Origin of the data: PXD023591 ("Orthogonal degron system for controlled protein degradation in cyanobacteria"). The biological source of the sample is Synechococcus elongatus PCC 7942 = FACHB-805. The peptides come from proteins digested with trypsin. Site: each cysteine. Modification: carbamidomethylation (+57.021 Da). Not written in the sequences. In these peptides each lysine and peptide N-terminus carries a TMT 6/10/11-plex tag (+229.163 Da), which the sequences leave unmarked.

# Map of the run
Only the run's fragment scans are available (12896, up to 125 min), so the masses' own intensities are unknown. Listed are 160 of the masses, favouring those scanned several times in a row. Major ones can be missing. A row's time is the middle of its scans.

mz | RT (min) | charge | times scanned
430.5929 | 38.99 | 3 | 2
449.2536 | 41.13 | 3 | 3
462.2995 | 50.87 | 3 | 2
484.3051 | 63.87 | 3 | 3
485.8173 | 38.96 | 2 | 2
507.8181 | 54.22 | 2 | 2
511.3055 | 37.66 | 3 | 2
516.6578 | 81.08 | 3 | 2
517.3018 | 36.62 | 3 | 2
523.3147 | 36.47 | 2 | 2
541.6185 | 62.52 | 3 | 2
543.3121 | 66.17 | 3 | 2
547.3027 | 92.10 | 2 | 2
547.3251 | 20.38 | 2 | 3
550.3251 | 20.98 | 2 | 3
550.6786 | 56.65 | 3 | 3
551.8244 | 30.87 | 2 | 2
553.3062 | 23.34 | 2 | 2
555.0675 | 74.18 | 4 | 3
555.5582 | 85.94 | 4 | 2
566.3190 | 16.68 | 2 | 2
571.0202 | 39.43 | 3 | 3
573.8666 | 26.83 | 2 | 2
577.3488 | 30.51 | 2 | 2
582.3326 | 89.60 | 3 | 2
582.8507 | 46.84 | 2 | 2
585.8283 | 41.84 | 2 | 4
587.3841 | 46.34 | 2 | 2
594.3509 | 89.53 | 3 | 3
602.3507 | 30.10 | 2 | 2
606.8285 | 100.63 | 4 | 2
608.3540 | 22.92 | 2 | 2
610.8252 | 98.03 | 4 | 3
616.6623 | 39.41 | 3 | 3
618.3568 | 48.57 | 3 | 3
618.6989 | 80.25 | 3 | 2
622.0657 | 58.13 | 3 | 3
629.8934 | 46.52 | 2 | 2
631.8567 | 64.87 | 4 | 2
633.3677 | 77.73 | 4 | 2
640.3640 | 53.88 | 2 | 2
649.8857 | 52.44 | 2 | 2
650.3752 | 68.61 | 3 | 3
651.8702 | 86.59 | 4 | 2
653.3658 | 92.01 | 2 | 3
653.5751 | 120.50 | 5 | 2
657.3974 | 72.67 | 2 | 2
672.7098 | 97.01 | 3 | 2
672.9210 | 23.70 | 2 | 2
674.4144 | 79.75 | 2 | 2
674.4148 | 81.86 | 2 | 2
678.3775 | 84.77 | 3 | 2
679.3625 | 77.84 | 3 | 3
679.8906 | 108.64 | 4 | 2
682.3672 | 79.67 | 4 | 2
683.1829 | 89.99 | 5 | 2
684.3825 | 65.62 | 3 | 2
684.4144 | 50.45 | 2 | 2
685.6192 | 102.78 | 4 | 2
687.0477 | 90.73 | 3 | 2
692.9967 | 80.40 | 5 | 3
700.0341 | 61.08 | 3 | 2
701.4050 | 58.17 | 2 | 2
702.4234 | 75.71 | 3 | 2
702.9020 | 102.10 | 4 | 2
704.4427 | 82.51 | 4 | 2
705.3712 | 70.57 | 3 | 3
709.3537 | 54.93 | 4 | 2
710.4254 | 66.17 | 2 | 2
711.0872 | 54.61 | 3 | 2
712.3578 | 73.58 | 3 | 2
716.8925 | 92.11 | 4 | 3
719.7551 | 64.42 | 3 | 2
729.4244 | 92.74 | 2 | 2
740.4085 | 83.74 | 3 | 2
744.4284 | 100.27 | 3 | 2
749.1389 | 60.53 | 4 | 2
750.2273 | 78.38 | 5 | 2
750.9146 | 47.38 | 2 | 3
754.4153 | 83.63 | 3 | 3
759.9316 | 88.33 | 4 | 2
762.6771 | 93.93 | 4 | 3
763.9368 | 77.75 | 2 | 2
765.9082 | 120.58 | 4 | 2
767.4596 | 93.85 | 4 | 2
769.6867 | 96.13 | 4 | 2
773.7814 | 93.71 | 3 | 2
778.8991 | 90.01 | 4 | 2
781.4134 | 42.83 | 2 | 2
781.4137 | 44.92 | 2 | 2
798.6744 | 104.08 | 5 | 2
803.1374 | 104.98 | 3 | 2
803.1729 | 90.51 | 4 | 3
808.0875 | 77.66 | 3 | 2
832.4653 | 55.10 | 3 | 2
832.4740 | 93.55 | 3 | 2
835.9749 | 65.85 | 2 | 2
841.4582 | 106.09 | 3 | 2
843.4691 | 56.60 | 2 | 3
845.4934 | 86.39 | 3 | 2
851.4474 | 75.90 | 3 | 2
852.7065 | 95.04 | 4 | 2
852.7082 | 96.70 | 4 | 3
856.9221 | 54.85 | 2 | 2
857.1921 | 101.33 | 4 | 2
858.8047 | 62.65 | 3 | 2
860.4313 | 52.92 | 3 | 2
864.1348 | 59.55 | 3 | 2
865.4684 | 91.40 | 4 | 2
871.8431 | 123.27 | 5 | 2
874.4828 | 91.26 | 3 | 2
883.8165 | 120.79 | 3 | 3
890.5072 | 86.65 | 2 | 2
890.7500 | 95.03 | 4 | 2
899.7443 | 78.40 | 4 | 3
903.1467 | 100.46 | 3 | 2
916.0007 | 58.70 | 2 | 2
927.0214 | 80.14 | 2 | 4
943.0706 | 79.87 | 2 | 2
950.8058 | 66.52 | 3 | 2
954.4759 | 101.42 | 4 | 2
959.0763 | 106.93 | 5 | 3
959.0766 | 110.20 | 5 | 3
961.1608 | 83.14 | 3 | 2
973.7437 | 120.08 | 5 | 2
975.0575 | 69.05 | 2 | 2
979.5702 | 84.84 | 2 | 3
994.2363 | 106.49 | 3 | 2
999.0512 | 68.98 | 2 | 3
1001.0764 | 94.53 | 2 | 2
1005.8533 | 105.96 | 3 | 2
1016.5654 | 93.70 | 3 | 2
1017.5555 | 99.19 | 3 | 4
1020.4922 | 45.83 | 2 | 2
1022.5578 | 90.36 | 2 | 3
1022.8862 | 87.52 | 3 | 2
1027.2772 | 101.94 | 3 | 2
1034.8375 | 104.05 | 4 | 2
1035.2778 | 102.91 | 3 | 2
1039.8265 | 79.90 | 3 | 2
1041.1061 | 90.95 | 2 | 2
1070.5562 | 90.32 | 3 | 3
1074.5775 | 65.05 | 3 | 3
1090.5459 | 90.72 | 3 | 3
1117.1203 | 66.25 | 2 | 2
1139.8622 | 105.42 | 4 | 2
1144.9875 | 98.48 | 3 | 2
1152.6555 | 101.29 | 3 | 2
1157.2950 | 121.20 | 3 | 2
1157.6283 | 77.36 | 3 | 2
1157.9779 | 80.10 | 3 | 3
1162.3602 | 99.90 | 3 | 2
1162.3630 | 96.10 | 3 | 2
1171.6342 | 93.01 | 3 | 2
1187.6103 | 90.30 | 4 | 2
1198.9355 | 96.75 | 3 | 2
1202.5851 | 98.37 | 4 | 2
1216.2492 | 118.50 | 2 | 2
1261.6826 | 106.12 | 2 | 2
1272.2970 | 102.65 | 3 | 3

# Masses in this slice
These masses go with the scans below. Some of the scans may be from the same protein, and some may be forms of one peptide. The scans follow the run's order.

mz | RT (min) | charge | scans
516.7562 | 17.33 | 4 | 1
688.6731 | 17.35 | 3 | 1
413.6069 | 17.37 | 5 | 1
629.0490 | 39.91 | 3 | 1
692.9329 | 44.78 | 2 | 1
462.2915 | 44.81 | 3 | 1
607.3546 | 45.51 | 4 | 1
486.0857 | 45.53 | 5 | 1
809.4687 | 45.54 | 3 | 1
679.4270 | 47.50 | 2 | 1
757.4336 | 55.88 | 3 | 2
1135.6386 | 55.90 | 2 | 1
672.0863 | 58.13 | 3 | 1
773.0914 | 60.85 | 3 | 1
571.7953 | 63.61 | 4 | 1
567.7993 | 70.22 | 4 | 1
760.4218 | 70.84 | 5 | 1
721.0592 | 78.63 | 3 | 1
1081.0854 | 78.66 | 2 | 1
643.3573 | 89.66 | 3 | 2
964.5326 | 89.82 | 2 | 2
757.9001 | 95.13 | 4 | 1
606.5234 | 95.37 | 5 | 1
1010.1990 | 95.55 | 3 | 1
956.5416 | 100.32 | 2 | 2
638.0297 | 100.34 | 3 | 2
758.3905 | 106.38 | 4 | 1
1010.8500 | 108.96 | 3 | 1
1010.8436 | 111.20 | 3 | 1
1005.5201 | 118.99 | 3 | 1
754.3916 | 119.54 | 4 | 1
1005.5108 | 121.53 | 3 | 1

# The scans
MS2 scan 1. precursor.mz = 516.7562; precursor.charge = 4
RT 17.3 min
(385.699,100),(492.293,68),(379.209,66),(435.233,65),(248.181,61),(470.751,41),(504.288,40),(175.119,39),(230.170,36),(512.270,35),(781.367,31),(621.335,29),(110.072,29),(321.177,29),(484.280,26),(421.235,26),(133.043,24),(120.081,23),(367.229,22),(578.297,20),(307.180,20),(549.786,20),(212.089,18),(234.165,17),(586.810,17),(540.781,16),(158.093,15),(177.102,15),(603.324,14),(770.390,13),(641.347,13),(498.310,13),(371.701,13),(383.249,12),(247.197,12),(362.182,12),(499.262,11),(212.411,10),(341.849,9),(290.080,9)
Annotation:
H immonium: 110.072
F immonium: 120.081
C(cam) immonium: 133.043
y1-NH3: 158.093
y1: 175.119
tag ion: 230.170
internal CE: 290.080
b3++: 321.177
y3-NH3: 362.182
b1: 367.229
y3: 379.209
b4++: 385.699
b5++: 435.233
b6++: 470.751
y4: 492.293
b2: 504.288
b7-H2O++: 512.270
b8-H2O++: 540.781
b8++: 549.786
b9++: 578.297
y5-H2O: 603.324
y5: 621.335
b3: 641.347
b4: 770.390
y6: 781.367
Candidate: HHHEVATGGQCELGFR (99%)

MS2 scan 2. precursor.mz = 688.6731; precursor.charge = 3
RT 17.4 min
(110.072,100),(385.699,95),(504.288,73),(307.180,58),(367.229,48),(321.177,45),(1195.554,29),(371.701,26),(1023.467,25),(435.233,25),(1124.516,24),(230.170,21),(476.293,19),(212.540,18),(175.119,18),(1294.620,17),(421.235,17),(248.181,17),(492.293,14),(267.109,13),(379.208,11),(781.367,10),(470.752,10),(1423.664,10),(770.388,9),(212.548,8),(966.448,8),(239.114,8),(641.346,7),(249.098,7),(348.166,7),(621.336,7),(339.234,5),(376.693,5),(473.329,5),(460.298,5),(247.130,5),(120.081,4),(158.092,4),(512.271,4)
The same neutral mass as scan 1, in a different charge state and at about the same time. The peaks in common include that scan's b4++, b5++, b6++, y1, y3, y4, y5 and y6.
Annotation:
H immonium: 110.072
F immonium: 120.081
y1-NH3: 158.092
y1: 175.119
tag ion: 230.170
internal HE-CO: 239.114
internal HE-H2O: 249.098
internal HE: 267.109
b3++: 321.177
a1: 339.234
b1: 367.229
b4-H2O++: 376.693
y3: 379.208
b4++: 385.699
b5++: 435.233
b6++: 470.752
a2: 476.293
y4: 492.293
b2: 504.288
b7-H2O++: 512.271
y5: 621.336
b3: 641.346
b4: 770.388
y6: 781.367
y8: 966.448
y9: 1023.467
y10: 1124.516
y11: 1195.554
y12: 1294.620
y13: 1423.664
Candidate: HHHEVATGGQCELGFR (99%)

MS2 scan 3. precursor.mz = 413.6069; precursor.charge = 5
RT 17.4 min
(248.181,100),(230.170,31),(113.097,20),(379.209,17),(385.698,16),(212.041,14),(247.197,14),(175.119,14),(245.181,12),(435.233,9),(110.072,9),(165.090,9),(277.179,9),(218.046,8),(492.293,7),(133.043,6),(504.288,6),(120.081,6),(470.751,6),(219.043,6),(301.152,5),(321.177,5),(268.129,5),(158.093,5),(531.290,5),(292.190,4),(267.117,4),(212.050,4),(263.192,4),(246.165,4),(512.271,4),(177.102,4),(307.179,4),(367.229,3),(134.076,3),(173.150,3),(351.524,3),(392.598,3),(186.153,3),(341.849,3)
The same neutral mass as scan 2, in a different charge state and at about the same time. Shared peaks include scan 2's b2, b3++, b4++, b5++, b6++, y1, y3 and y4.
Annotation:
H immonium: 110.072
F immonium: 120.081
C(cam) immonium: 133.043
y1-NH3: 158.093
y1: 175.119
tag ion: 230.170
b3++: 321.177
b1: 367.229
y3: 379.209
b4++: 385.698
b5++: 435.233
b6++: 470.751
y4: 492.293
b2: 504.288
b7-H2O++: 512.271
Candidate: HHHEVATGGQCELGFR (99%)

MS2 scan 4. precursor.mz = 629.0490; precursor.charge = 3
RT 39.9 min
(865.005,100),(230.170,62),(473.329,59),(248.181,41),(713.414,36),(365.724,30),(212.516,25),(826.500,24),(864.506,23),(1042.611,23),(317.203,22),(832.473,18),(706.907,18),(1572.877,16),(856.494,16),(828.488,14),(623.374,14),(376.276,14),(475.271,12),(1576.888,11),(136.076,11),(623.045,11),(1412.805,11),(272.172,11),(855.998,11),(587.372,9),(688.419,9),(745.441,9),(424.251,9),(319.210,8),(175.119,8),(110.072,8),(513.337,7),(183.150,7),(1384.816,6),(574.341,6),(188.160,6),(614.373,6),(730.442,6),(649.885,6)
Annotation:
tag ion: 230.170
b1: 317.203
b5++: 365.724
y1: 376.276
y2: 473.329
b3: 475.271
b4: 574.341
y3: 587.372
p-H2O+++: 623.045
p-NH3+++: 623.374
b11++: 649.885
y4: 688.419
b12++: 706.907
b5-NH3: 713.414
b5: 730.442
y5: 745.441
b6-NH3: 826.500
y6: 832.473
y8: 1042.611
a12: 1384.816
b12: 1412.805
Candidate: SASVRIPLSGTNPK (99%)

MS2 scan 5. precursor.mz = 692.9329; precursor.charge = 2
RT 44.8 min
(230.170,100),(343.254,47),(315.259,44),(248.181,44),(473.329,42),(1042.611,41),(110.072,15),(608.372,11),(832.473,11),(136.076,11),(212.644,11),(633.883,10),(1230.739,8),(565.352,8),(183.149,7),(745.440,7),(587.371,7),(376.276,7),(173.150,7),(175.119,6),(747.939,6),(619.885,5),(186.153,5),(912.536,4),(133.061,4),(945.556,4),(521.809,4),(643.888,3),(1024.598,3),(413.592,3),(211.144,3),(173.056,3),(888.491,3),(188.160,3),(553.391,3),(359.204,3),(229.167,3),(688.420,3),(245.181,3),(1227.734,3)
Against scan 4, this peptide measures about 500.27 Da lighter. The peaks in common include scan 4's y1, y2, y3, y4, y5, y6 and y8. Shifted by that mass: scan 4's b12 to 912.536 (b7 here).
Annotation:
internal PL-CO: 183.149
internal PL: 211.144
tag ion: 230.170
a1: 315.259
b1: 343.254
y1: 376.276
y2: 473.329
y8++: 521.809
b3: 553.391
y3: 587.371
y4: 688.420
y5: 745.440
y6: 832.473
b7: 912.536
y7: 945.556
y8-H2O: 1024.598
y8: 1042.611
Candidate: IPLSGTNPK (99%)

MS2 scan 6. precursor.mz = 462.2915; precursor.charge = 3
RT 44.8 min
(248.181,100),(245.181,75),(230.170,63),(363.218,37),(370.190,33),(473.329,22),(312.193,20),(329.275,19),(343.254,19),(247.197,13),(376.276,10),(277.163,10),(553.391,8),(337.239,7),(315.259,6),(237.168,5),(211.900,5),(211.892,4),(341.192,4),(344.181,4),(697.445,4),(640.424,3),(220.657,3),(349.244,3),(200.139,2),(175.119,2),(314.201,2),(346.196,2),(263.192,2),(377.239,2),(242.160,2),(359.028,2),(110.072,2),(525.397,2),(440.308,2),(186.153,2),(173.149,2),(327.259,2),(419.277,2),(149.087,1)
Same neutral mass as scan 5, in a different charge state and at about the same time. The peaks in common include scan 5's b1, b3, y1 and y2.
Annotation:
tag ion: 230.170
y2++: 237.168
a1: 315.259
b1: 343.254
y1: 376.276
b2: 440.308
y2: 473.329
a3: 525.397
b3: 553.391
b4: 640.424
b5: 697.445
Candidate: IPLSGTNPK (99%)

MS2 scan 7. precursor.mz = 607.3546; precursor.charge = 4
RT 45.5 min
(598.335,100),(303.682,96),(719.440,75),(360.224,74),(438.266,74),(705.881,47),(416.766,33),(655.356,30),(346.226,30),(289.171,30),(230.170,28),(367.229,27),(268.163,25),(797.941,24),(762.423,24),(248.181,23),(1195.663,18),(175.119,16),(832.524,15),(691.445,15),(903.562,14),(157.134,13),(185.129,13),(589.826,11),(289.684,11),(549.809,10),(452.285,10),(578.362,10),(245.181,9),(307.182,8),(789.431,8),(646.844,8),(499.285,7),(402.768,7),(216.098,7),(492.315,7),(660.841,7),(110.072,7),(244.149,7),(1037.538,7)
Annotation:
H immonium: 110.072
internal AL-CO: 157.134
y1: 175.119
internal AL: 185.129
internal TN: 216.098
tag ion: 230.170
b3++: 268.163
b4++: 303.682
b5++: 360.224
b1: 367.229
b6++: 416.766
b2: 438.266
b7++: 452.285
y6++: 499.285
y7++: 549.809
y8-NH3++: 589.826
y8++: 598.335
y9-NH3++: 646.844
y9++: 655.356
a5: 691.445
y10++: 705.881
b5: 719.440
y11++: 762.423
y12-NH3++: 789.431
y12++: 797.941
b6: 832.524
b7: 903.562
y8: 1195.663
Candidate: HAPALLALTNPTTNSYKR (99%)

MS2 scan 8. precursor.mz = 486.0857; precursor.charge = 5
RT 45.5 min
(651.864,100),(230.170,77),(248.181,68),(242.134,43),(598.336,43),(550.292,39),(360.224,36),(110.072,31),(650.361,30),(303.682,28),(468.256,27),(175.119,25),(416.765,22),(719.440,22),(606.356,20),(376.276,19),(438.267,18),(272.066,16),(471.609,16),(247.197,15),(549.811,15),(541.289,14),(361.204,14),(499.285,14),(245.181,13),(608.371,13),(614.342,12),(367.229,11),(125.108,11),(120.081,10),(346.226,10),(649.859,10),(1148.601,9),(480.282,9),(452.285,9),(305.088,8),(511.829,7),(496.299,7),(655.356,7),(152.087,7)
The same neutral mass as scan 7, in a different charge state and at about the same time. Shared peaks include scan 7's b5++, b6++, b7++, y1, y6++, y7++, y8++ and y9++.
Annotation:
H immonium: 110.072
y1: 175.119
tag ion: 230.170
b4++: 303.682
b5++: 360.224
b1: 367.229
b6++: 416.765
b2: 438.267
b7++: 452.285
y6++: 499.285
y7++: 549.811
y8++: 598.336
b4: 606.356
y9++: 655.356
b5: 719.440
Candidate: HAPALLALTNPTTNSYKR (99%)

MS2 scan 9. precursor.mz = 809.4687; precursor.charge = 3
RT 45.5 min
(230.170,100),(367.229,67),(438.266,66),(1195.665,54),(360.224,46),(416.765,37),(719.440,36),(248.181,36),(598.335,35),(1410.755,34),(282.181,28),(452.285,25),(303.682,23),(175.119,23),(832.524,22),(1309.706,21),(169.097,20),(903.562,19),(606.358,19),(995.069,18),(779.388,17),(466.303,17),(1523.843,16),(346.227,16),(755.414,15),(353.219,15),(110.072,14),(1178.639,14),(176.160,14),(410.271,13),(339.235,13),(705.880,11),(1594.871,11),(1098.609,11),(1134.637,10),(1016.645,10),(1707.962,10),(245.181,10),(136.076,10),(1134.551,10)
The same neutral mass as scan 7, in a different charge state and at about the same time. Recurring here: that scan's b6, b6++, b7, b7++, y1, y8, y8++ and y10++.
Annotation:
H immonium: 110.072
Y immonium: 136.076
internal AP: 169.097
y1: 175.119
tag ion: 230.170
internal PAL: 282.181
b4++: 303.682
a1: 339.235
internal APAL: 353.219
b5++: 360.224
b1: 367.229
a2: 410.271
b6++: 416.765
b2: 438.266
b7++: 452.285
internal PALLA: 466.303
y8++: 598.335
b4: 606.358
y10++: 705.880
b5: 719.440
b6: 832.524
b7: 903.562
y16++: 995.069
b8: 1016.645
y7: 1098.609
y8-NH3: 1178.639
y8: 1195.665
y9: 1309.706
y10: 1410.755
y11: 1523.843
y12: 1594.871
y13: 1707.962
Candidate: HAPALLALTNPTTNSYKR (99%)

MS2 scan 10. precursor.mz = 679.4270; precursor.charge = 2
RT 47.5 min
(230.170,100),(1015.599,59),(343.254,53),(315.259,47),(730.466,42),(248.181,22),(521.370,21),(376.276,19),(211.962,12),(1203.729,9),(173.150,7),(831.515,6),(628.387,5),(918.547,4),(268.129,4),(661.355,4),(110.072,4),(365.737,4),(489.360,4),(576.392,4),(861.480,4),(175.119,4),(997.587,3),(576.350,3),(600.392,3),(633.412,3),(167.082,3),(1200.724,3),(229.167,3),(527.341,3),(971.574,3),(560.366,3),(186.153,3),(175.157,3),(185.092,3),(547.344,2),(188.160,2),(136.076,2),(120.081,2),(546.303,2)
Annotation:
internal PS-H2O: 167.082
internal PS: 185.092
tag ion: 230.170
a1: 315.259
b1: 343.254
y5++: 365.737
y1: 376.276
y2: 489.360
b3: 527.341
y3: 576.392
a4: 600.392
b4: 628.387
y4: 633.412
y5: 730.466
y6: 831.515
y7: 918.547
y8-H2O: 997.587
y8: 1015.599
Candidate: IPSTPGSLK (99%)

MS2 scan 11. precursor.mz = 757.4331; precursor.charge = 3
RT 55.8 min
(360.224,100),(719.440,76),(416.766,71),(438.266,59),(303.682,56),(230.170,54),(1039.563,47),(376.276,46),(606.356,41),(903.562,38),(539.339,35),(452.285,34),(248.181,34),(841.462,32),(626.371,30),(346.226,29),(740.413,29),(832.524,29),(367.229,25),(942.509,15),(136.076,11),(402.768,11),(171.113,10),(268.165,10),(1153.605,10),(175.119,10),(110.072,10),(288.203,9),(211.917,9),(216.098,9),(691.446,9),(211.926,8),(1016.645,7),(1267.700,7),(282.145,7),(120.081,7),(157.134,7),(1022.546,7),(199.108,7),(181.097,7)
Against scan 9, the neutral mass is about 156.11 Da lighter. Shared peaks include scan 9's b4++, b5, b5++, b6, b6++, b7, b7++ and b8. Shifted by that mass: scan 9's y7 to 942.509 (y6 here), y8 to 1039.563 (y7 here), y9 to 1153.605 (y8 here).
Annotation:
H immonium: 110.072
Y immonium: 136.076
internal PT-CO: 171.113
internal PT-H2O: 181.097
internal PT: 199.108
internal TN: 216.098
tag ion: 230.170
b3++: 268.165
b4++: 303.682
b5++: 360.224
b1: 367.229
y1: 376.276
b6++: 416.766
b2: 438.266
b7++: 452.285
y2: 539.339
b4: 606.356
y3: 626.371
a5: 691.446
b5: 719.440
y4: 740.413
b6: 832.524
y5: 841.462
b7: 903.562
y6: 942.509
b8: 1016.645
y7: 1039.563
y8: 1153.605
Candidate: HAPALLALTNPTTNSYK (99%)

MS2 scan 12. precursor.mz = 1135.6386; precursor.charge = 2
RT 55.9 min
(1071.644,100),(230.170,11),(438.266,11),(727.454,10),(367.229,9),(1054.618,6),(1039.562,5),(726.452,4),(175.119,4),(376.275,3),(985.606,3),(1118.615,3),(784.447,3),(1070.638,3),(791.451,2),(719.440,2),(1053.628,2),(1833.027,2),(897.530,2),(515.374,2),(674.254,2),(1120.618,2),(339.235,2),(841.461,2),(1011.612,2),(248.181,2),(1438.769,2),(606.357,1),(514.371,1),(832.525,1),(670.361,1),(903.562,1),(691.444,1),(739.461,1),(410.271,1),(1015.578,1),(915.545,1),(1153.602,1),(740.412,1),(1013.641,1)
Same neutral mass as scan 11, at another charge and at about the same time. Recurring here: that scan's b5, b6, b7, y1, y4, y5, y7 and y8.
Annotation:
tag ion: 230.170
a1: 339.235
b1: 367.229
y1: 376.275
a2: 410.271
b2: 438.266
b4: 606.357
a5: 691.444
b5: 719.440
y4: 740.412
b6: 832.525
y5: 841.461
b7: 903.562
y7: 1039.562
y8: 1153.602
y11: 1438.769
y15: 1833.027
Candidate: HAPALLALTNPTTNSYK (90%)

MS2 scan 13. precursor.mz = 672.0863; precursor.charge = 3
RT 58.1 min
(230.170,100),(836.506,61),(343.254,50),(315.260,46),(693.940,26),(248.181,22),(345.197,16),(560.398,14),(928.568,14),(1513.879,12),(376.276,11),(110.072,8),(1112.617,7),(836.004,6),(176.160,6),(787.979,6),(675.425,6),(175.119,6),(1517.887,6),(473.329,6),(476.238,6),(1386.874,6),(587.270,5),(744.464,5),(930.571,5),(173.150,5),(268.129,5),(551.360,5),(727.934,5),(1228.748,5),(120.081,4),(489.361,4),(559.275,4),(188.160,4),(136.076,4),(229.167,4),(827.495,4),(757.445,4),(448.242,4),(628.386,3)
Compared with scan 10, the neutral mass is about 656.40 Da heavier. Recurring here: that scan's b1, b4, y1 and y2. Moved by the same mass, divided by the ion's charge: scan 10's y5 to 1386.874 (y9 here), y5++ to 693.940 (y9++ here).
Annotation:
tag ion: 230.170
a1: 315.260
b1: 343.254
y1: 376.276
y2: 489.361
y3: 560.398
b4: 628.386
y4: 675.425
y9++: 693.940
b10++: 727.934
y10++: 744.464
y11++: 787.979
y12-H2O++: 827.495
y12++: 836.506
y9: 1386.874
Candidate: IPSTPGSLKDALK (99%)

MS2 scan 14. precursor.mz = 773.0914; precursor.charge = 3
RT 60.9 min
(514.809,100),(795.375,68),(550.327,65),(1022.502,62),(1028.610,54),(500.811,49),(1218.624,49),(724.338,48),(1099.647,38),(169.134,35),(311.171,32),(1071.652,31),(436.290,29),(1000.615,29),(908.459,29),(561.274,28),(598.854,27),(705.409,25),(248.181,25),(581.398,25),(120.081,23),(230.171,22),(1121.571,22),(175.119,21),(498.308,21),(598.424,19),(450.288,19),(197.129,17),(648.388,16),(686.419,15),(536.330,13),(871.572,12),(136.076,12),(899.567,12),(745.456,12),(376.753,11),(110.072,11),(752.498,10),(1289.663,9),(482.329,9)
Annotation:
F immonium: 120.081
Y immonium: 136.076
internal VP-CO: 169.134
y1: 175.119
internal VP: 197.129
tag ion: 230.171
internal PVN: 311.171
b5++: 376.753
b6++: 450.288
b2-NH3: 482.329
b7++: 514.809
b8++: 550.327
y5: 561.274
b3-NH3: 581.398
b3: 598.424
b9++: 598.854
b10++: 648.388
b11++: 705.409
y6: 724.338
b5: 752.498
y7: 795.375
a6: 871.572
b6: 899.567
y8: 908.459
a7: 1000.615
y9: 1022.502
b7: 1028.610
a8: 1071.652
b8: 1099.647
y10: 1121.571
y11: 1218.624
y12: 1289.663
Candidate: RLVPGFEAPVNLAYSQGNR (99%)

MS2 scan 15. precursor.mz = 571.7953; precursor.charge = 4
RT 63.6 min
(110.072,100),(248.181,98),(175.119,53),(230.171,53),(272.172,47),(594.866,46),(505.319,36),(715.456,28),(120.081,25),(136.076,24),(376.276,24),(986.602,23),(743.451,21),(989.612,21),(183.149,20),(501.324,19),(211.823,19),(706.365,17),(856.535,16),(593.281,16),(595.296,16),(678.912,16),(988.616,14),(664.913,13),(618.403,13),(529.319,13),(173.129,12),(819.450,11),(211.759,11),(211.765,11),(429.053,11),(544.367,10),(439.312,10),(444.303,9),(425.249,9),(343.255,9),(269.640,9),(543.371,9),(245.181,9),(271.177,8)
Annotation:
tag ion: 230.171
y1: 376.276
y2: 505.319
b3: 593.281
y3: 618.403
b4: 706.365
y4: 715.456
b5: 819.450
Candidate: SEM[Oxidation]LLTM[Oxidation]ADCGVPIEK (90%)

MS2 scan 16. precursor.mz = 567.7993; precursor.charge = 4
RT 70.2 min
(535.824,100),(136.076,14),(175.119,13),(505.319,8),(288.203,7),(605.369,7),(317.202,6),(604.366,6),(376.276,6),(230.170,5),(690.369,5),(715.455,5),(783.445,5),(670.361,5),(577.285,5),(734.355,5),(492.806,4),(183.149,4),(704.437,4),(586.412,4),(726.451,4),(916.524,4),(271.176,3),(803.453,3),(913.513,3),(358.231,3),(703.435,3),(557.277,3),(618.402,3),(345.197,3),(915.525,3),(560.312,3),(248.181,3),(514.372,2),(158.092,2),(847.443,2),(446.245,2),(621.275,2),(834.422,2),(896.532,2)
Relative to scan 15, this peptide measures about 15.98 Da lighter. The peaks in common include scan 15's y1, y2, y3 and y4. Shifted by that mass: that scan's b3 to 577.285, b4 to 690.369, b5 to 803.453.
Annotation:
tag ion: 230.170
b1: 317.202
y4++: 358.231
y1: 376.276
b2: 446.245
y2: 505.319
b3: 577.285
y3: 618.402
b4: 690.369
y4: 715.455
b5: 803.453
Candidate: SEMLLTM[Oxidation]ADCGVPIEK (99%)
Probable co-eluting peptide: DM[Oxidation]EIILR (2+), giving y1 175.119, y2 288.203, y4 514.372, b3 621.275, b4 734.355, b5 847.443

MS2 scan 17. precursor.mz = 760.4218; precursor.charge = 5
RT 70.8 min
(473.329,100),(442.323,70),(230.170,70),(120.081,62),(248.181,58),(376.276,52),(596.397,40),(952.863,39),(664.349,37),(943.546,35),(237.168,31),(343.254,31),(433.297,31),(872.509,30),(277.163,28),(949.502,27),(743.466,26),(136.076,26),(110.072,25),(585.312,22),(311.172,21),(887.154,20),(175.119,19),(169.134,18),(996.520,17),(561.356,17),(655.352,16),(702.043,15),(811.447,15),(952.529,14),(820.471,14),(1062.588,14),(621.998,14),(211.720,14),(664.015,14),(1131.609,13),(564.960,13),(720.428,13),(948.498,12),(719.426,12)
Relative to scan 6, this peptide measures about 2413.22 Da heavier. Shared peaks include scan 6's b1, y1, y2 and y2++.
Annotation:
F immonium: 120.081
Y immonium: 136.076
tag ion: 230.170
y2++: 237.168
internal PVN: 311.172
b1: 343.254
y1: 376.276
b2: 442.323
y2: 473.329
b4: 596.397
b5: 743.466
y21+++: 811.447
b6: 872.509
y23+++: 887.154
b7: 943.546
y25+++: 952.529
y25+++ M+1: 952.863
Candidate: LVPGFEAPVNLAYSQGNRSASVRIPLSGTNPK (90%)

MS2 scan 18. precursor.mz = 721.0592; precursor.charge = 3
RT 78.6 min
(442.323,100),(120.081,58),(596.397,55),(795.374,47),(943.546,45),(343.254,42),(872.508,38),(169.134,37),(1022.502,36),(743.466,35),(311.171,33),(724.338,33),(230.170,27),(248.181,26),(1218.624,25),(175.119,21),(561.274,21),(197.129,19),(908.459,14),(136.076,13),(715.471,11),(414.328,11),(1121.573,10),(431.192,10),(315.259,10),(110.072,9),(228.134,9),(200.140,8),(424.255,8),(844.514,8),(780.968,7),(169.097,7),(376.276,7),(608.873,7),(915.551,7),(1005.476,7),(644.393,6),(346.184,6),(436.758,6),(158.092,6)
Relative to scan 14, this peptide measures about 156.10 Da lighter. The peaks in common include scan 14's y1, y5, y6, y7, y8, y9, y10 and y11. Shifted by that mass: scan 14's b3 to 442.323 (b2 here), b5 to 596.397 (b4 here), b6 to 743.466 (b5 here), b7 to 872.508 (b6 here), b8 to 943.546 (b7 here).
Annotation:
F immonium: 120.081
Y immonium: 136.076
y1-NH3: 158.092
internal AP: 169.097
internal VP-CO: 169.134
y1: 175.119
internal VP: 197.129
internal NL-CO: 200.140
internal NL: 228.134
tag ion: 230.170
internal PVN: 311.171
a1: 315.259
b1: 343.254
y3: 346.184
a2: 414.328
internal PVNL: 424.255
internal PGFE: 431.192
b2: 442.323
y5: 561.274
b4: 596.397
a5: 715.471
y6: 724.338
b5: 743.466
y7: 795.374
a6: 844.514
b6: 872.508
y8: 908.459
a7: 915.551
b7: 943.546
y9-NH3: 1005.476
y9: 1022.502
y10: 1121.573
y11: 1218.624
Candidate: LVPGFEAPVNLAYSQGNR (99%)

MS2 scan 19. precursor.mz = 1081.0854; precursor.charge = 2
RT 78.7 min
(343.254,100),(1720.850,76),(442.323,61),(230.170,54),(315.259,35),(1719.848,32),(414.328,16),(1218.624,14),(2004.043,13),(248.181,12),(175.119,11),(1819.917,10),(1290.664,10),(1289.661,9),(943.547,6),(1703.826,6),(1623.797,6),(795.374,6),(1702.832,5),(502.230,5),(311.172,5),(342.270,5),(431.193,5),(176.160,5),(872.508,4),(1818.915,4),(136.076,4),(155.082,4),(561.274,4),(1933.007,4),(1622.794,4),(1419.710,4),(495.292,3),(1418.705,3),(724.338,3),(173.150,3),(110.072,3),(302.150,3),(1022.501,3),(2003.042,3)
The same neutral mass as scan 18, in a different charge state and at about the same time. Recurring here: that scan's b6, b7, y1, y5, y6, y7, y9 and y11.
Annotation:
Y immonium: 136.076
internal PG: 155.082
y1: 175.119
tag ion: 230.170
internal PGF: 302.150
internal PVN: 311.172
a1: 315.259
b1: 343.254
a2: 414.328
internal PGFE: 431.193
b2: 442.323
internal PVNLA: 495.292
internal PGFEA: 502.230
y5: 561.274
y6: 724.338
y7: 795.374
b6: 872.508
b7: 943.547
y9: 1022.501
y11: 1218.624
y12: 1289.661
y12 M+1: 1290.664
y13: 1418.705
y13 M+1: 1419.710
y15: 1622.794
y15 M+1: 1623.797
y16-NH3: 1702.832
y16-NH3 M+1: 1703.826
y16: 1719.848
y17: 1818.915
Candidate: LVPGFEAPVNLAYSQGNR (99%)

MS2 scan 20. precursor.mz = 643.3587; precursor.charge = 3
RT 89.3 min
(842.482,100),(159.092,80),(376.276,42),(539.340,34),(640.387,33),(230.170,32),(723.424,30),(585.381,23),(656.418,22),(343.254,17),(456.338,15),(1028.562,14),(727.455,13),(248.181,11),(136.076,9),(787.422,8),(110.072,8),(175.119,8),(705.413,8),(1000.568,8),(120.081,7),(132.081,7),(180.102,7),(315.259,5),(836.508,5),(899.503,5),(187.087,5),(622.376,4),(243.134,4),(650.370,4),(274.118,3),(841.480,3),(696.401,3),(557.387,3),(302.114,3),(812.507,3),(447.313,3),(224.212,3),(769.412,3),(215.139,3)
Annotation:
Y immonium: 136.076
W immonium: 159.092
internal IE-CO: 215.139
tag ion: 230.170
internal IE: 243.134
internal DW-CO: 274.118
internal DW: 302.114
a1: 315.259
b1: 343.254
y1: 376.276
b2: 456.338
y2: 539.340
a3: 557.387
b3: 585.381
y3-H2O: 622.376
y3: 640.387
b4: 656.418
y4-CH4SO: 723.424
b5: 727.455
y4-H2O: 769.412
y4: 787.422
y5-CH4SO: 836.508
b6: 842.482
a7: 1000.568
b7: 1028.562
Candidate: LIEAADWLM[Oxidation]TYK (99%)

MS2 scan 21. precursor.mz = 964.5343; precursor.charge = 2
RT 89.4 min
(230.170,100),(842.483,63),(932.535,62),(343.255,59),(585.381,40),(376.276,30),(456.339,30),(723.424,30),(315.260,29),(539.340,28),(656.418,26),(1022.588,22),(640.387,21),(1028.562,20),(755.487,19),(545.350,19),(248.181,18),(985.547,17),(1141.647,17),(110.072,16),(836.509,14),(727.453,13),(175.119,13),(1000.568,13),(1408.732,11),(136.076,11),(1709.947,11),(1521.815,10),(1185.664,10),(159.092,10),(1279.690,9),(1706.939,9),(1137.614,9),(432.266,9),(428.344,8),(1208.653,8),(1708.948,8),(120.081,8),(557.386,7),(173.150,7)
Same neutral mass as scan 20, at another charge and at about the same time. The peaks in common include that scan's b3, b4, b5, b6, b7, y1, y2 and y3.
Annotation:
Y immonium: 136.076
W immonium: 159.092
tag ion: 230.170
a1: 315.260
b1: 343.255
y1: 376.276
a2: 428.344
b2: 456.339
y2: 539.340
a3: 557.386
b3: 585.381
y3: 640.387
b4: 656.418
y4-CH4SO: 723.424
b5: 727.453
y5-CH4SO: 836.509
b6: 842.483
p-CH4SO++: 932.535
a7: 1000.568
y6-CH4SO: 1022.588
b7: 1028.562
y7-CH4SO: 1137.614
b8: 1141.647
y8-CH4SO: 1208.653
y9-CH4SO: 1279.690
y10-CH4SO: 1408.732
y11-CH4SO: 1521.815
Candidate: LIEAADWLM[Oxidation]TYK (99%)

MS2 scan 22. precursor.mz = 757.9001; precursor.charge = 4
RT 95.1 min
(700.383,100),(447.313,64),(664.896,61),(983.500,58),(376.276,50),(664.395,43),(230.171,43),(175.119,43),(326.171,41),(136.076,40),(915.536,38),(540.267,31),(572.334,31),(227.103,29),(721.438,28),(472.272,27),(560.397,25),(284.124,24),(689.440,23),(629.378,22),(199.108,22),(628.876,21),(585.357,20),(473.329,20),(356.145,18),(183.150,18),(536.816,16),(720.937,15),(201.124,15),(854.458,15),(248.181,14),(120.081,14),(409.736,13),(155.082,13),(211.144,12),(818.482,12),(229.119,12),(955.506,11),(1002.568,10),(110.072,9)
Annotation:
Y immonium: 136.076
internal PG: 155.082
internal PL-CO: 183.150
internal EP-CO: 199.108
internal LS: 201.124
internal PL: 211.144
internal EP: 227.103
internal ID: 229.119
tag ion: 230.171
internal PGE: 284.124
internal IDP: 326.171
internal PEE: 356.145
y1: 376.276
y2: 447.313
b2: 472.272
internal PLDVD: 540.267
y3: 560.397
b3: 585.357
y4: 689.440
b4: 700.383
y5: 818.482
b6: 854.458
y6: 915.536
a7: 955.506
b7: 983.500
y7: 1002.568
Candidate: NQIDPGEPLDVDIYDLSPEELAK (99%)

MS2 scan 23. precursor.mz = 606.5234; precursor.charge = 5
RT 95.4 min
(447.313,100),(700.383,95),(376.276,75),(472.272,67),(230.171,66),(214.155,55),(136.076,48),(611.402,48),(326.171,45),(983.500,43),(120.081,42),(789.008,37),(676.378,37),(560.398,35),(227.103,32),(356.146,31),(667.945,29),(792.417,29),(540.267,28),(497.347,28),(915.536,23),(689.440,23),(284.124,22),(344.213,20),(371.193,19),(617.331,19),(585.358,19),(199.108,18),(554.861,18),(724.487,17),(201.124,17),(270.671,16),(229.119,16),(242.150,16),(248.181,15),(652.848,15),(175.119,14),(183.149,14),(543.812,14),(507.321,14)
Same neutral mass as scan 22, at another charge and at about the same time. Shared peaks include that scan's b3, b4, b7, y1, y2, y3, y4 and y6.
Annotation:
Y immonium: 136.076
internal EP-CO: 199.108
internal LS: 201.124
internal QI-CO: 214.155
internal EP: 227.103
internal ID: 229.119
tag ion: 230.171
internal QI: 242.150
internal PGE: 284.124
internal IDP: 326.171
b1: 344.213
internal PEE: 356.146
y1: 376.276
y2: 447.313
b2: 472.272
internal PLDVD: 540.267
y3: 560.398
b3: 585.358
y4: 689.440
b4: 700.383
y6: 915.536
b7: 983.500
Candidate: NQIDPGEPLDVDIYDLSPEELAK (90%)

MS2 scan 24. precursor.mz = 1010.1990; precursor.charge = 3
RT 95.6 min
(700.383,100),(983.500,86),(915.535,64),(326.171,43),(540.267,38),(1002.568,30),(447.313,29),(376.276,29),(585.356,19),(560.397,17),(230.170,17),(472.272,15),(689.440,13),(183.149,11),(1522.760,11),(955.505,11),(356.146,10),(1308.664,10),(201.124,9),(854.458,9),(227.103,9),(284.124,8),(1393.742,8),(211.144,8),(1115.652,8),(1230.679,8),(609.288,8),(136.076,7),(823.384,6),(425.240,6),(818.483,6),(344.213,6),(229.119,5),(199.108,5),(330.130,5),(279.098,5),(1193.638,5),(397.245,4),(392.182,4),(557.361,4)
The same neutral mass as scan 22, in a different charge state and at about the same time. Recurring here: scan 22's b7, y1, y2, y3, y4, y5, y6 and y7.
Annotation:
Y immonium: 136.076
internal PL-CO: 183.149
internal EP-CO: 199.108
internal LS: 201.124
internal PL: 211.144
internal EP: 227.103
internal ID: 229.119
tag ion: 230.170
internal YD: 279.098
internal PGE: 284.124
internal IDP: 326.171
internal DVD: 330.130
b1: 344.213
internal PEE: 356.146
y1: 376.276
internal DIY: 392.182
internal PLDV: 425.240
y2: 447.313
b2: 472.272
internal PLDVD: 540.267
a3: 557.361
y3: 560.397
b3: 585.356
internal PGEPLD: 609.288
y4: 689.440
b4: 700.383
y5: 818.483
b6: 854.458
y6: 915.535
a7: 955.505
b7: 983.500
y7: 1002.568
y8: 1115.652
b9: 1193.638
y9: 1230.679
b10: 1308.664
y10: 1393.742
b12: 1522.760
Candidate: NQIDPGEPLDVDIYDLSPEELAK (99%)

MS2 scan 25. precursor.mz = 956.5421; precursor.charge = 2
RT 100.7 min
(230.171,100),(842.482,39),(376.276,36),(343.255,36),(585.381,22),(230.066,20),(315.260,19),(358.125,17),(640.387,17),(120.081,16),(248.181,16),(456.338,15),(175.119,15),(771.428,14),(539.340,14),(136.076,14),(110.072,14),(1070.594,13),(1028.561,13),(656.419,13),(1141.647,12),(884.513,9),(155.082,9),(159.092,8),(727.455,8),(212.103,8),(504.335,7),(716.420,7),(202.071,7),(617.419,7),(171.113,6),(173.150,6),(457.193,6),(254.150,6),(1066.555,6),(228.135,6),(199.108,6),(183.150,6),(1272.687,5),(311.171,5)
Against scan 21, the neutral mass is about 15.98 Da lighter. Shared peaks include scan 21's b4, b5, b6, b7, b8, y1, y2 and y3.
Annotation:
Y immonium: 136.076
W immonium: 159.092
tag ion: 230.171
a1: 315.260
b1: 343.255
y1: 376.276
b2: 456.338
y2: 539.340
b3: 585.381
y3: 640.387
b4: 656.419
b5: 727.455
y4: 771.428
b6: 842.482
y5: 884.513
b7: 1028.561
y6: 1070.594
b8: 1141.647
b9: 1272.687
Candidate: LIEAADWLMTYK (99%)

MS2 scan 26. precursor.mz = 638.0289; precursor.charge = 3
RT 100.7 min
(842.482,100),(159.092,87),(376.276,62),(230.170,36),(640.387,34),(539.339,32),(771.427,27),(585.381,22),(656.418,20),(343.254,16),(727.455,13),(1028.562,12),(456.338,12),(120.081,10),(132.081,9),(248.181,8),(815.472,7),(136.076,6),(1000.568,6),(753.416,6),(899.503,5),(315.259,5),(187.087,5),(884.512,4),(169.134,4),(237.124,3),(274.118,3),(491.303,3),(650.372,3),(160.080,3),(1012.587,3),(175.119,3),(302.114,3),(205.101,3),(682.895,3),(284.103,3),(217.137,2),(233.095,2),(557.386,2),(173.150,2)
The same neutral mass as scan 25, at another charge and at about the same time. Shared peaks include that scan's b5, b6, b7, y1, y2, y3, y4 and y5.
Annotation:
Y immonium: 136.076
W immonium: 159.092
internal MT-CO: 205.101
tag ion: 230.170
internal MT: 233.095
internal DW-CO: 274.118
internal DW: 302.114
a1: 315.259
b1: 343.254
y1: 376.276
b2: 456.338
y2: 539.339
a3: 557.386
b3: 585.381
y3: 640.387
b4: 656.418
b5: 727.455
y4-H2O: 753.416
y4: 771.427
b6: 842.482
y5: 884.512
a7: 1000.568
b7: 1028.562
Candidate: LIEAADWLMTYK (99%)

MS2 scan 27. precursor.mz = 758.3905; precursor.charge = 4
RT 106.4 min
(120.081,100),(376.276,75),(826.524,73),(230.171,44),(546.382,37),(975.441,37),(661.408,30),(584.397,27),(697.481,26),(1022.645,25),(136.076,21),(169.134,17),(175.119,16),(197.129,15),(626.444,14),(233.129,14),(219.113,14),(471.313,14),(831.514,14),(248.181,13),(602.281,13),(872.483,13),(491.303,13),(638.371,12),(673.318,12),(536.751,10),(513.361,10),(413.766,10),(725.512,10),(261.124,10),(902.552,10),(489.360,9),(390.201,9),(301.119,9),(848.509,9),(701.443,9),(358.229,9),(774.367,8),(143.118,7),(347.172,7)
Annotation:
F immonium: 120.081
Y immonium: 136.076
internal AF: 219.113
tag ion: 230.171
internal PY-CO: 233.129
internal PY: 261.124
y1: 376.276
b1: 390.201
y2: 489.360
y3: 546.382
b3: 602.281
y4: 661.408
b4: 673.318
b5: 774.367
y6: 831.514
y7: 902.552
b7: 975.441
Candidate: CPDATSNPYLAFAAM[Oxidation]LCAGIDGIK (90%)

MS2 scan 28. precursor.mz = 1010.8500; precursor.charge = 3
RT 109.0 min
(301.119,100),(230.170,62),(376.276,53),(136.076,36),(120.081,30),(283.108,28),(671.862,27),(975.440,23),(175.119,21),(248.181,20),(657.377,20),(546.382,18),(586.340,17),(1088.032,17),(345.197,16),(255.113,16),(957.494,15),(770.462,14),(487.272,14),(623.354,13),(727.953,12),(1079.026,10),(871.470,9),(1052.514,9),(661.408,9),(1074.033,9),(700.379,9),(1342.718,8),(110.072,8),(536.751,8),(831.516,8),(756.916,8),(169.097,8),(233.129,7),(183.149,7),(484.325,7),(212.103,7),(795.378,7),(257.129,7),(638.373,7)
Same neutral mass as scan 27, at another charge, but 3 min later. Recurring here: scan 27's b7, y1, y3, y4 and y6.
Annotation:
F immonium: 120.081
Y immonium: 136.076
tag ion: 230.170
y1: 376.276
y3: 546.382
y4: 661.408
y6: 831.516
b7: 975.440
Candidate: CPDATSNPYLAFAAM[Oxidation]LCAGIDGIK (60%)

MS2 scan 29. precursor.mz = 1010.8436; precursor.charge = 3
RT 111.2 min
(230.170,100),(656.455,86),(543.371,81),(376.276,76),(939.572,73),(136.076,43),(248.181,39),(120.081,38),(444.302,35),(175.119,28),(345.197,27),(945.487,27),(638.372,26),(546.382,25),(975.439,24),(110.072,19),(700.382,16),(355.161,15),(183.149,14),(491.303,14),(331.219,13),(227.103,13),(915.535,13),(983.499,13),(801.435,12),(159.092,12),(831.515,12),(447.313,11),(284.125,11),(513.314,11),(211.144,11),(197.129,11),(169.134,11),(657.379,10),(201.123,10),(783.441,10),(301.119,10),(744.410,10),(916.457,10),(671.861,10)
Same neutral mass as scan 27, at another charge, but 5 min later. Recurring here: scan 27's b7, y1, y3 and y6.
Annotation:
F immonium: 120.081
Y immonium: 136.076
tag ion: 230.170
internal PDA: 284.125
y1: 376.276
y3: 546.382
y6: 831.515
b7: 975.439
Candidate: CPDATSNPYLAFAAM[Oxidation]LCAGIDGIK (60%)

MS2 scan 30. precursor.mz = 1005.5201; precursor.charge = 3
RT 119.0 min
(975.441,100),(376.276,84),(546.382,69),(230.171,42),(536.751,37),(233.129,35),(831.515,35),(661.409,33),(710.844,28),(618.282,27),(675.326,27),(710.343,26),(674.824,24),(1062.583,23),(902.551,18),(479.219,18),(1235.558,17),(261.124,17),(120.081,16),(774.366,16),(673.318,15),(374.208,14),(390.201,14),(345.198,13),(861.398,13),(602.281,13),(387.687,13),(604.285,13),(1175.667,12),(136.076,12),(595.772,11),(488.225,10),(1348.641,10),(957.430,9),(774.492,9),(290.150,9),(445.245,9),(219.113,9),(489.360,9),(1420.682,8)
Relative to scan 27, the neutral mass is about 15.99 Da lighter. The peaks in common include that scan's b5, b7, y1, y2, y3, y4, y6 and y7.
Annotation:
F immonium: 120.081
Y immonium: 136.076
internal AF: 219.113
tag ion: 230.171
internal PY-CO: 233.129
internal PY: 261.124
internal AFA: 290.150
internal PYL: 374.208
y1: 376.276
b1: 390.201
internal PYLA: 445.245
y2: 489.360
y3: 546.382
b3: 602.281
y4: 661.409
b4: 673.318
b5: 774.366
y5: 774.492
y6: 831.515
b6: 861.398
y7: 902.551
b7-H2O: 957.430
b7: 975.441
y8: 1062.583
y9: 1175.667
b9: 1235.558
b10: 1348.641
Candidate: CPDATSNPYLAFAAMLCAGIDGIK (90%)

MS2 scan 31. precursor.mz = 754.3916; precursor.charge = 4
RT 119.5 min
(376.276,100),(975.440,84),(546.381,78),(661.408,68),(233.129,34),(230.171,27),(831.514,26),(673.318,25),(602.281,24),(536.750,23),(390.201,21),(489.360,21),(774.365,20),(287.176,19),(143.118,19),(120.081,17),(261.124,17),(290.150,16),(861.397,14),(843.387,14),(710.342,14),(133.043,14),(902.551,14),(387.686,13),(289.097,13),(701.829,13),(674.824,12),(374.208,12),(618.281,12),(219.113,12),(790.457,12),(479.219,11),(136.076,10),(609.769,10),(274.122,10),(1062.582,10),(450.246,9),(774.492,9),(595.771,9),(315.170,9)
Same neutral mass as scan 30, in a different charge state. Shared peaks include scan 30's y1, y2, y3, y4, y5, y6, y7 and y8.
Annotation:
F immonium: 120.081
C(cam) immonium: 133.043
Y immonium: 136.076
internal AF: 219.113
tag ion: 230.171
internal PY-CO: 233.129
internal PY: 261.124
internal LC: 274.122
internal CAG: 289.097
internal AFA: 290.150
internal PYL: 374.208
y1: 376.276
b1: 390.201
y2: 489.360
y3: 546.381
b3: 602.281
y4: 661.408
b4: 673.318
b5: 774.365
y5: 774.492
y6: 831.514
b6-H2O: 843.387
b6: 861.397
y7: 902.551
b7: 975.440
y8: 1062.582
Candidate: CPDATSNPYLAFAAMLCAGIDGIK (90%)

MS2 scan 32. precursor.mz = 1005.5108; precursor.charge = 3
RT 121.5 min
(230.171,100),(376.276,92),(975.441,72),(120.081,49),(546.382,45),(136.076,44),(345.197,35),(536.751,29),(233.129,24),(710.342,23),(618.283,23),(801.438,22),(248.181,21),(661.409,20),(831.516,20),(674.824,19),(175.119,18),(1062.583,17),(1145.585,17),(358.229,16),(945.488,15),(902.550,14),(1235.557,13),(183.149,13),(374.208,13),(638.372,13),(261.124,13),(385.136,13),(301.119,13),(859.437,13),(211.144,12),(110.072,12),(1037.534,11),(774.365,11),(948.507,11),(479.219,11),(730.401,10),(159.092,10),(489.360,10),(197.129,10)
Same neutral mass as scan 31, at another charge, but 2 min later. Shared peaks include that scan's b7, y1, y2, y3, y4, y6, y7 and y8.
Annotation:
F immonium: 120.081
Y immonium: 136.076
tag ion: 230.171
internal PY-CO: 233.129
internal PY: 261.124
internal PYL: 374.208
y1: 376.276
y2: 489.360
y3: 546.382
y4: 661.409
b5: 774.365
y6: 831.516
y7: 902.550
b7: 975.441
y8: 1062.583
b9: 1235.557
Candidate: CPDATSNPYLAFAAMLCAGIDGIK (90%)

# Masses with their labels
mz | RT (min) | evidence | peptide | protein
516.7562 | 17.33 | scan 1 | HHHEVATGGQCELGFR | Glutamine synthetase (Q31L83)
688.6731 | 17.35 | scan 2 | HHHEVATGGQCELGFR | Glutamine synthetase (Q31L83)
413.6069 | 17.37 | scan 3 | HHHEVATGGQCELGFR | Glutamine synthetase (Q31L83)
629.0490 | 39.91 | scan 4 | SASVRIPLSGTNPK | Glutamine synthetase (Q31L83)
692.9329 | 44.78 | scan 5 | IPLSGTNPK | Glutamine synthetase (Q31L83)
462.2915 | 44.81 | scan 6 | IPLSGTNPK | Glutamine synthetase (Q31L83)
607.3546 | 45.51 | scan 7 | HAPALLALTNPTTNSYKR | Glutamine synthetase (Q31L83)
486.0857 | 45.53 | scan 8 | HAPALLALTNPTTNSYKR | Glutamine synthetase (Q31L83)
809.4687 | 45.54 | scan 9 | HAPALLALTNPTTNSYKR | Glutamine synthetase (Q31L83)
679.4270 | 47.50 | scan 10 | IPSTPGSLK | Glutamine synthetase (Q31L83)
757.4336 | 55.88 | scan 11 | HAPALLALTNPTTNSYK | Glutamine synthetase (Q31L83)
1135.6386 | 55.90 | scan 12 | HAPALLALTNPTTNSYK | Glutamine synthetase (Q31L83)
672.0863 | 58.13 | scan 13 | IPSTPGSLKDALK | Glutamine synthetase (Q31L83)
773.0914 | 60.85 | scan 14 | RLVPGFEAPVNLAYSQGNR | Glutamine synthetase (Q31L83)
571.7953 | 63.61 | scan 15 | SEM[Oxidation]LLTM[Oxidation]ADCGVPIEK | Glutamine synthetase (Q31L83)
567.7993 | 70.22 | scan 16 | SEMLLTM[Oxidation]ADCGVPIEK | Glutamine synthetase (Q31L83)
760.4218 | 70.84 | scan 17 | LVPGFEAPVNLAYSQGNRSASVRIPLSGTNPK | Glutamine synthetase (Q31L83)
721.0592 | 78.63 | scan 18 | LVPGFEAPVNLAYSQGNR | Glutamine synthetase (Q31L83)
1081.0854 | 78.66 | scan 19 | LVPGFEAPVNLAYSQGNR | Glutamine synthetase (Q31L83)
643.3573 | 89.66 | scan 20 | LIEAADWLM[Oxidation]TYK | Glutamine synthetase (Q31L83)
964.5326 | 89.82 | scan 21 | LIEAADWLM[Oxidation]TYK | Glutamine synthetase (Q31L83)
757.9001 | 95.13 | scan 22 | NQIDPGEPLDVDIYDLSPEELAK | Glutamine synthetase (Q31L83)
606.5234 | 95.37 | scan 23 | NQIDPGEPLDVDIYDLSPEELAK | Glutamine synthetase (Q31L83)
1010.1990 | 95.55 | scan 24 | NQIDPGEPLDVDIYDLSPEELAK | Glutamine synthetase (Q31L83)
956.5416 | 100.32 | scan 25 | LIEAADWLMTYK | Glutamine synthetase (Q31L83)
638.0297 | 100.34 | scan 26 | LIEAADWLMTYK | Glutamine synthetase (Q31L83)
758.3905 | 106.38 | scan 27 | CPDATSNPYLAFAAM[Oxidation]LCAGIDGIK | Glutamine synthetase (Q31L83)
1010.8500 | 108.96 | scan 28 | CPDATSNPYLAFAAM[Oxidation]LCAGIDGIK (uncertain) | Glutamine synthetase (Q31L83), if the peptide is right
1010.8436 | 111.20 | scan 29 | CPDATSNPYLAFAAM[Oxidation]LCAGIDGIK (uncertain) | Glutamine synthetase (Q31L83), if the peptide is right
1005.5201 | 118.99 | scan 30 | CPDATSNPYLAFAAMLCAGIDGIK | Glutamine synthetase (Q31L83)
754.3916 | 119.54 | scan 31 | CPDATSNPYLAFAAMLCAGIDGIK | Glutamine synthetase (Q31L83)
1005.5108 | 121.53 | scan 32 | CPDATSNPYLAFAAMLCAGIDGIK | Glutamine synthetase (Q31L83)

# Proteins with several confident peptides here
- Scans 1, 2, 3, 4, 5, 6, 7, 8, 9, 10, 11, 12, 13, 14, 15, 16, 17, 18, 19, 20, 21, 22, 23, 24, 25, 26, 27, 30, 31 and 32: 14 peptides of Glutamine synthetase (Synpcc7942_2156, Q31L83). These scans cover residues 196-227, 231-242, 307-356 and 364-423 of its 473 residues. Scans 28 and 29 may belong here too.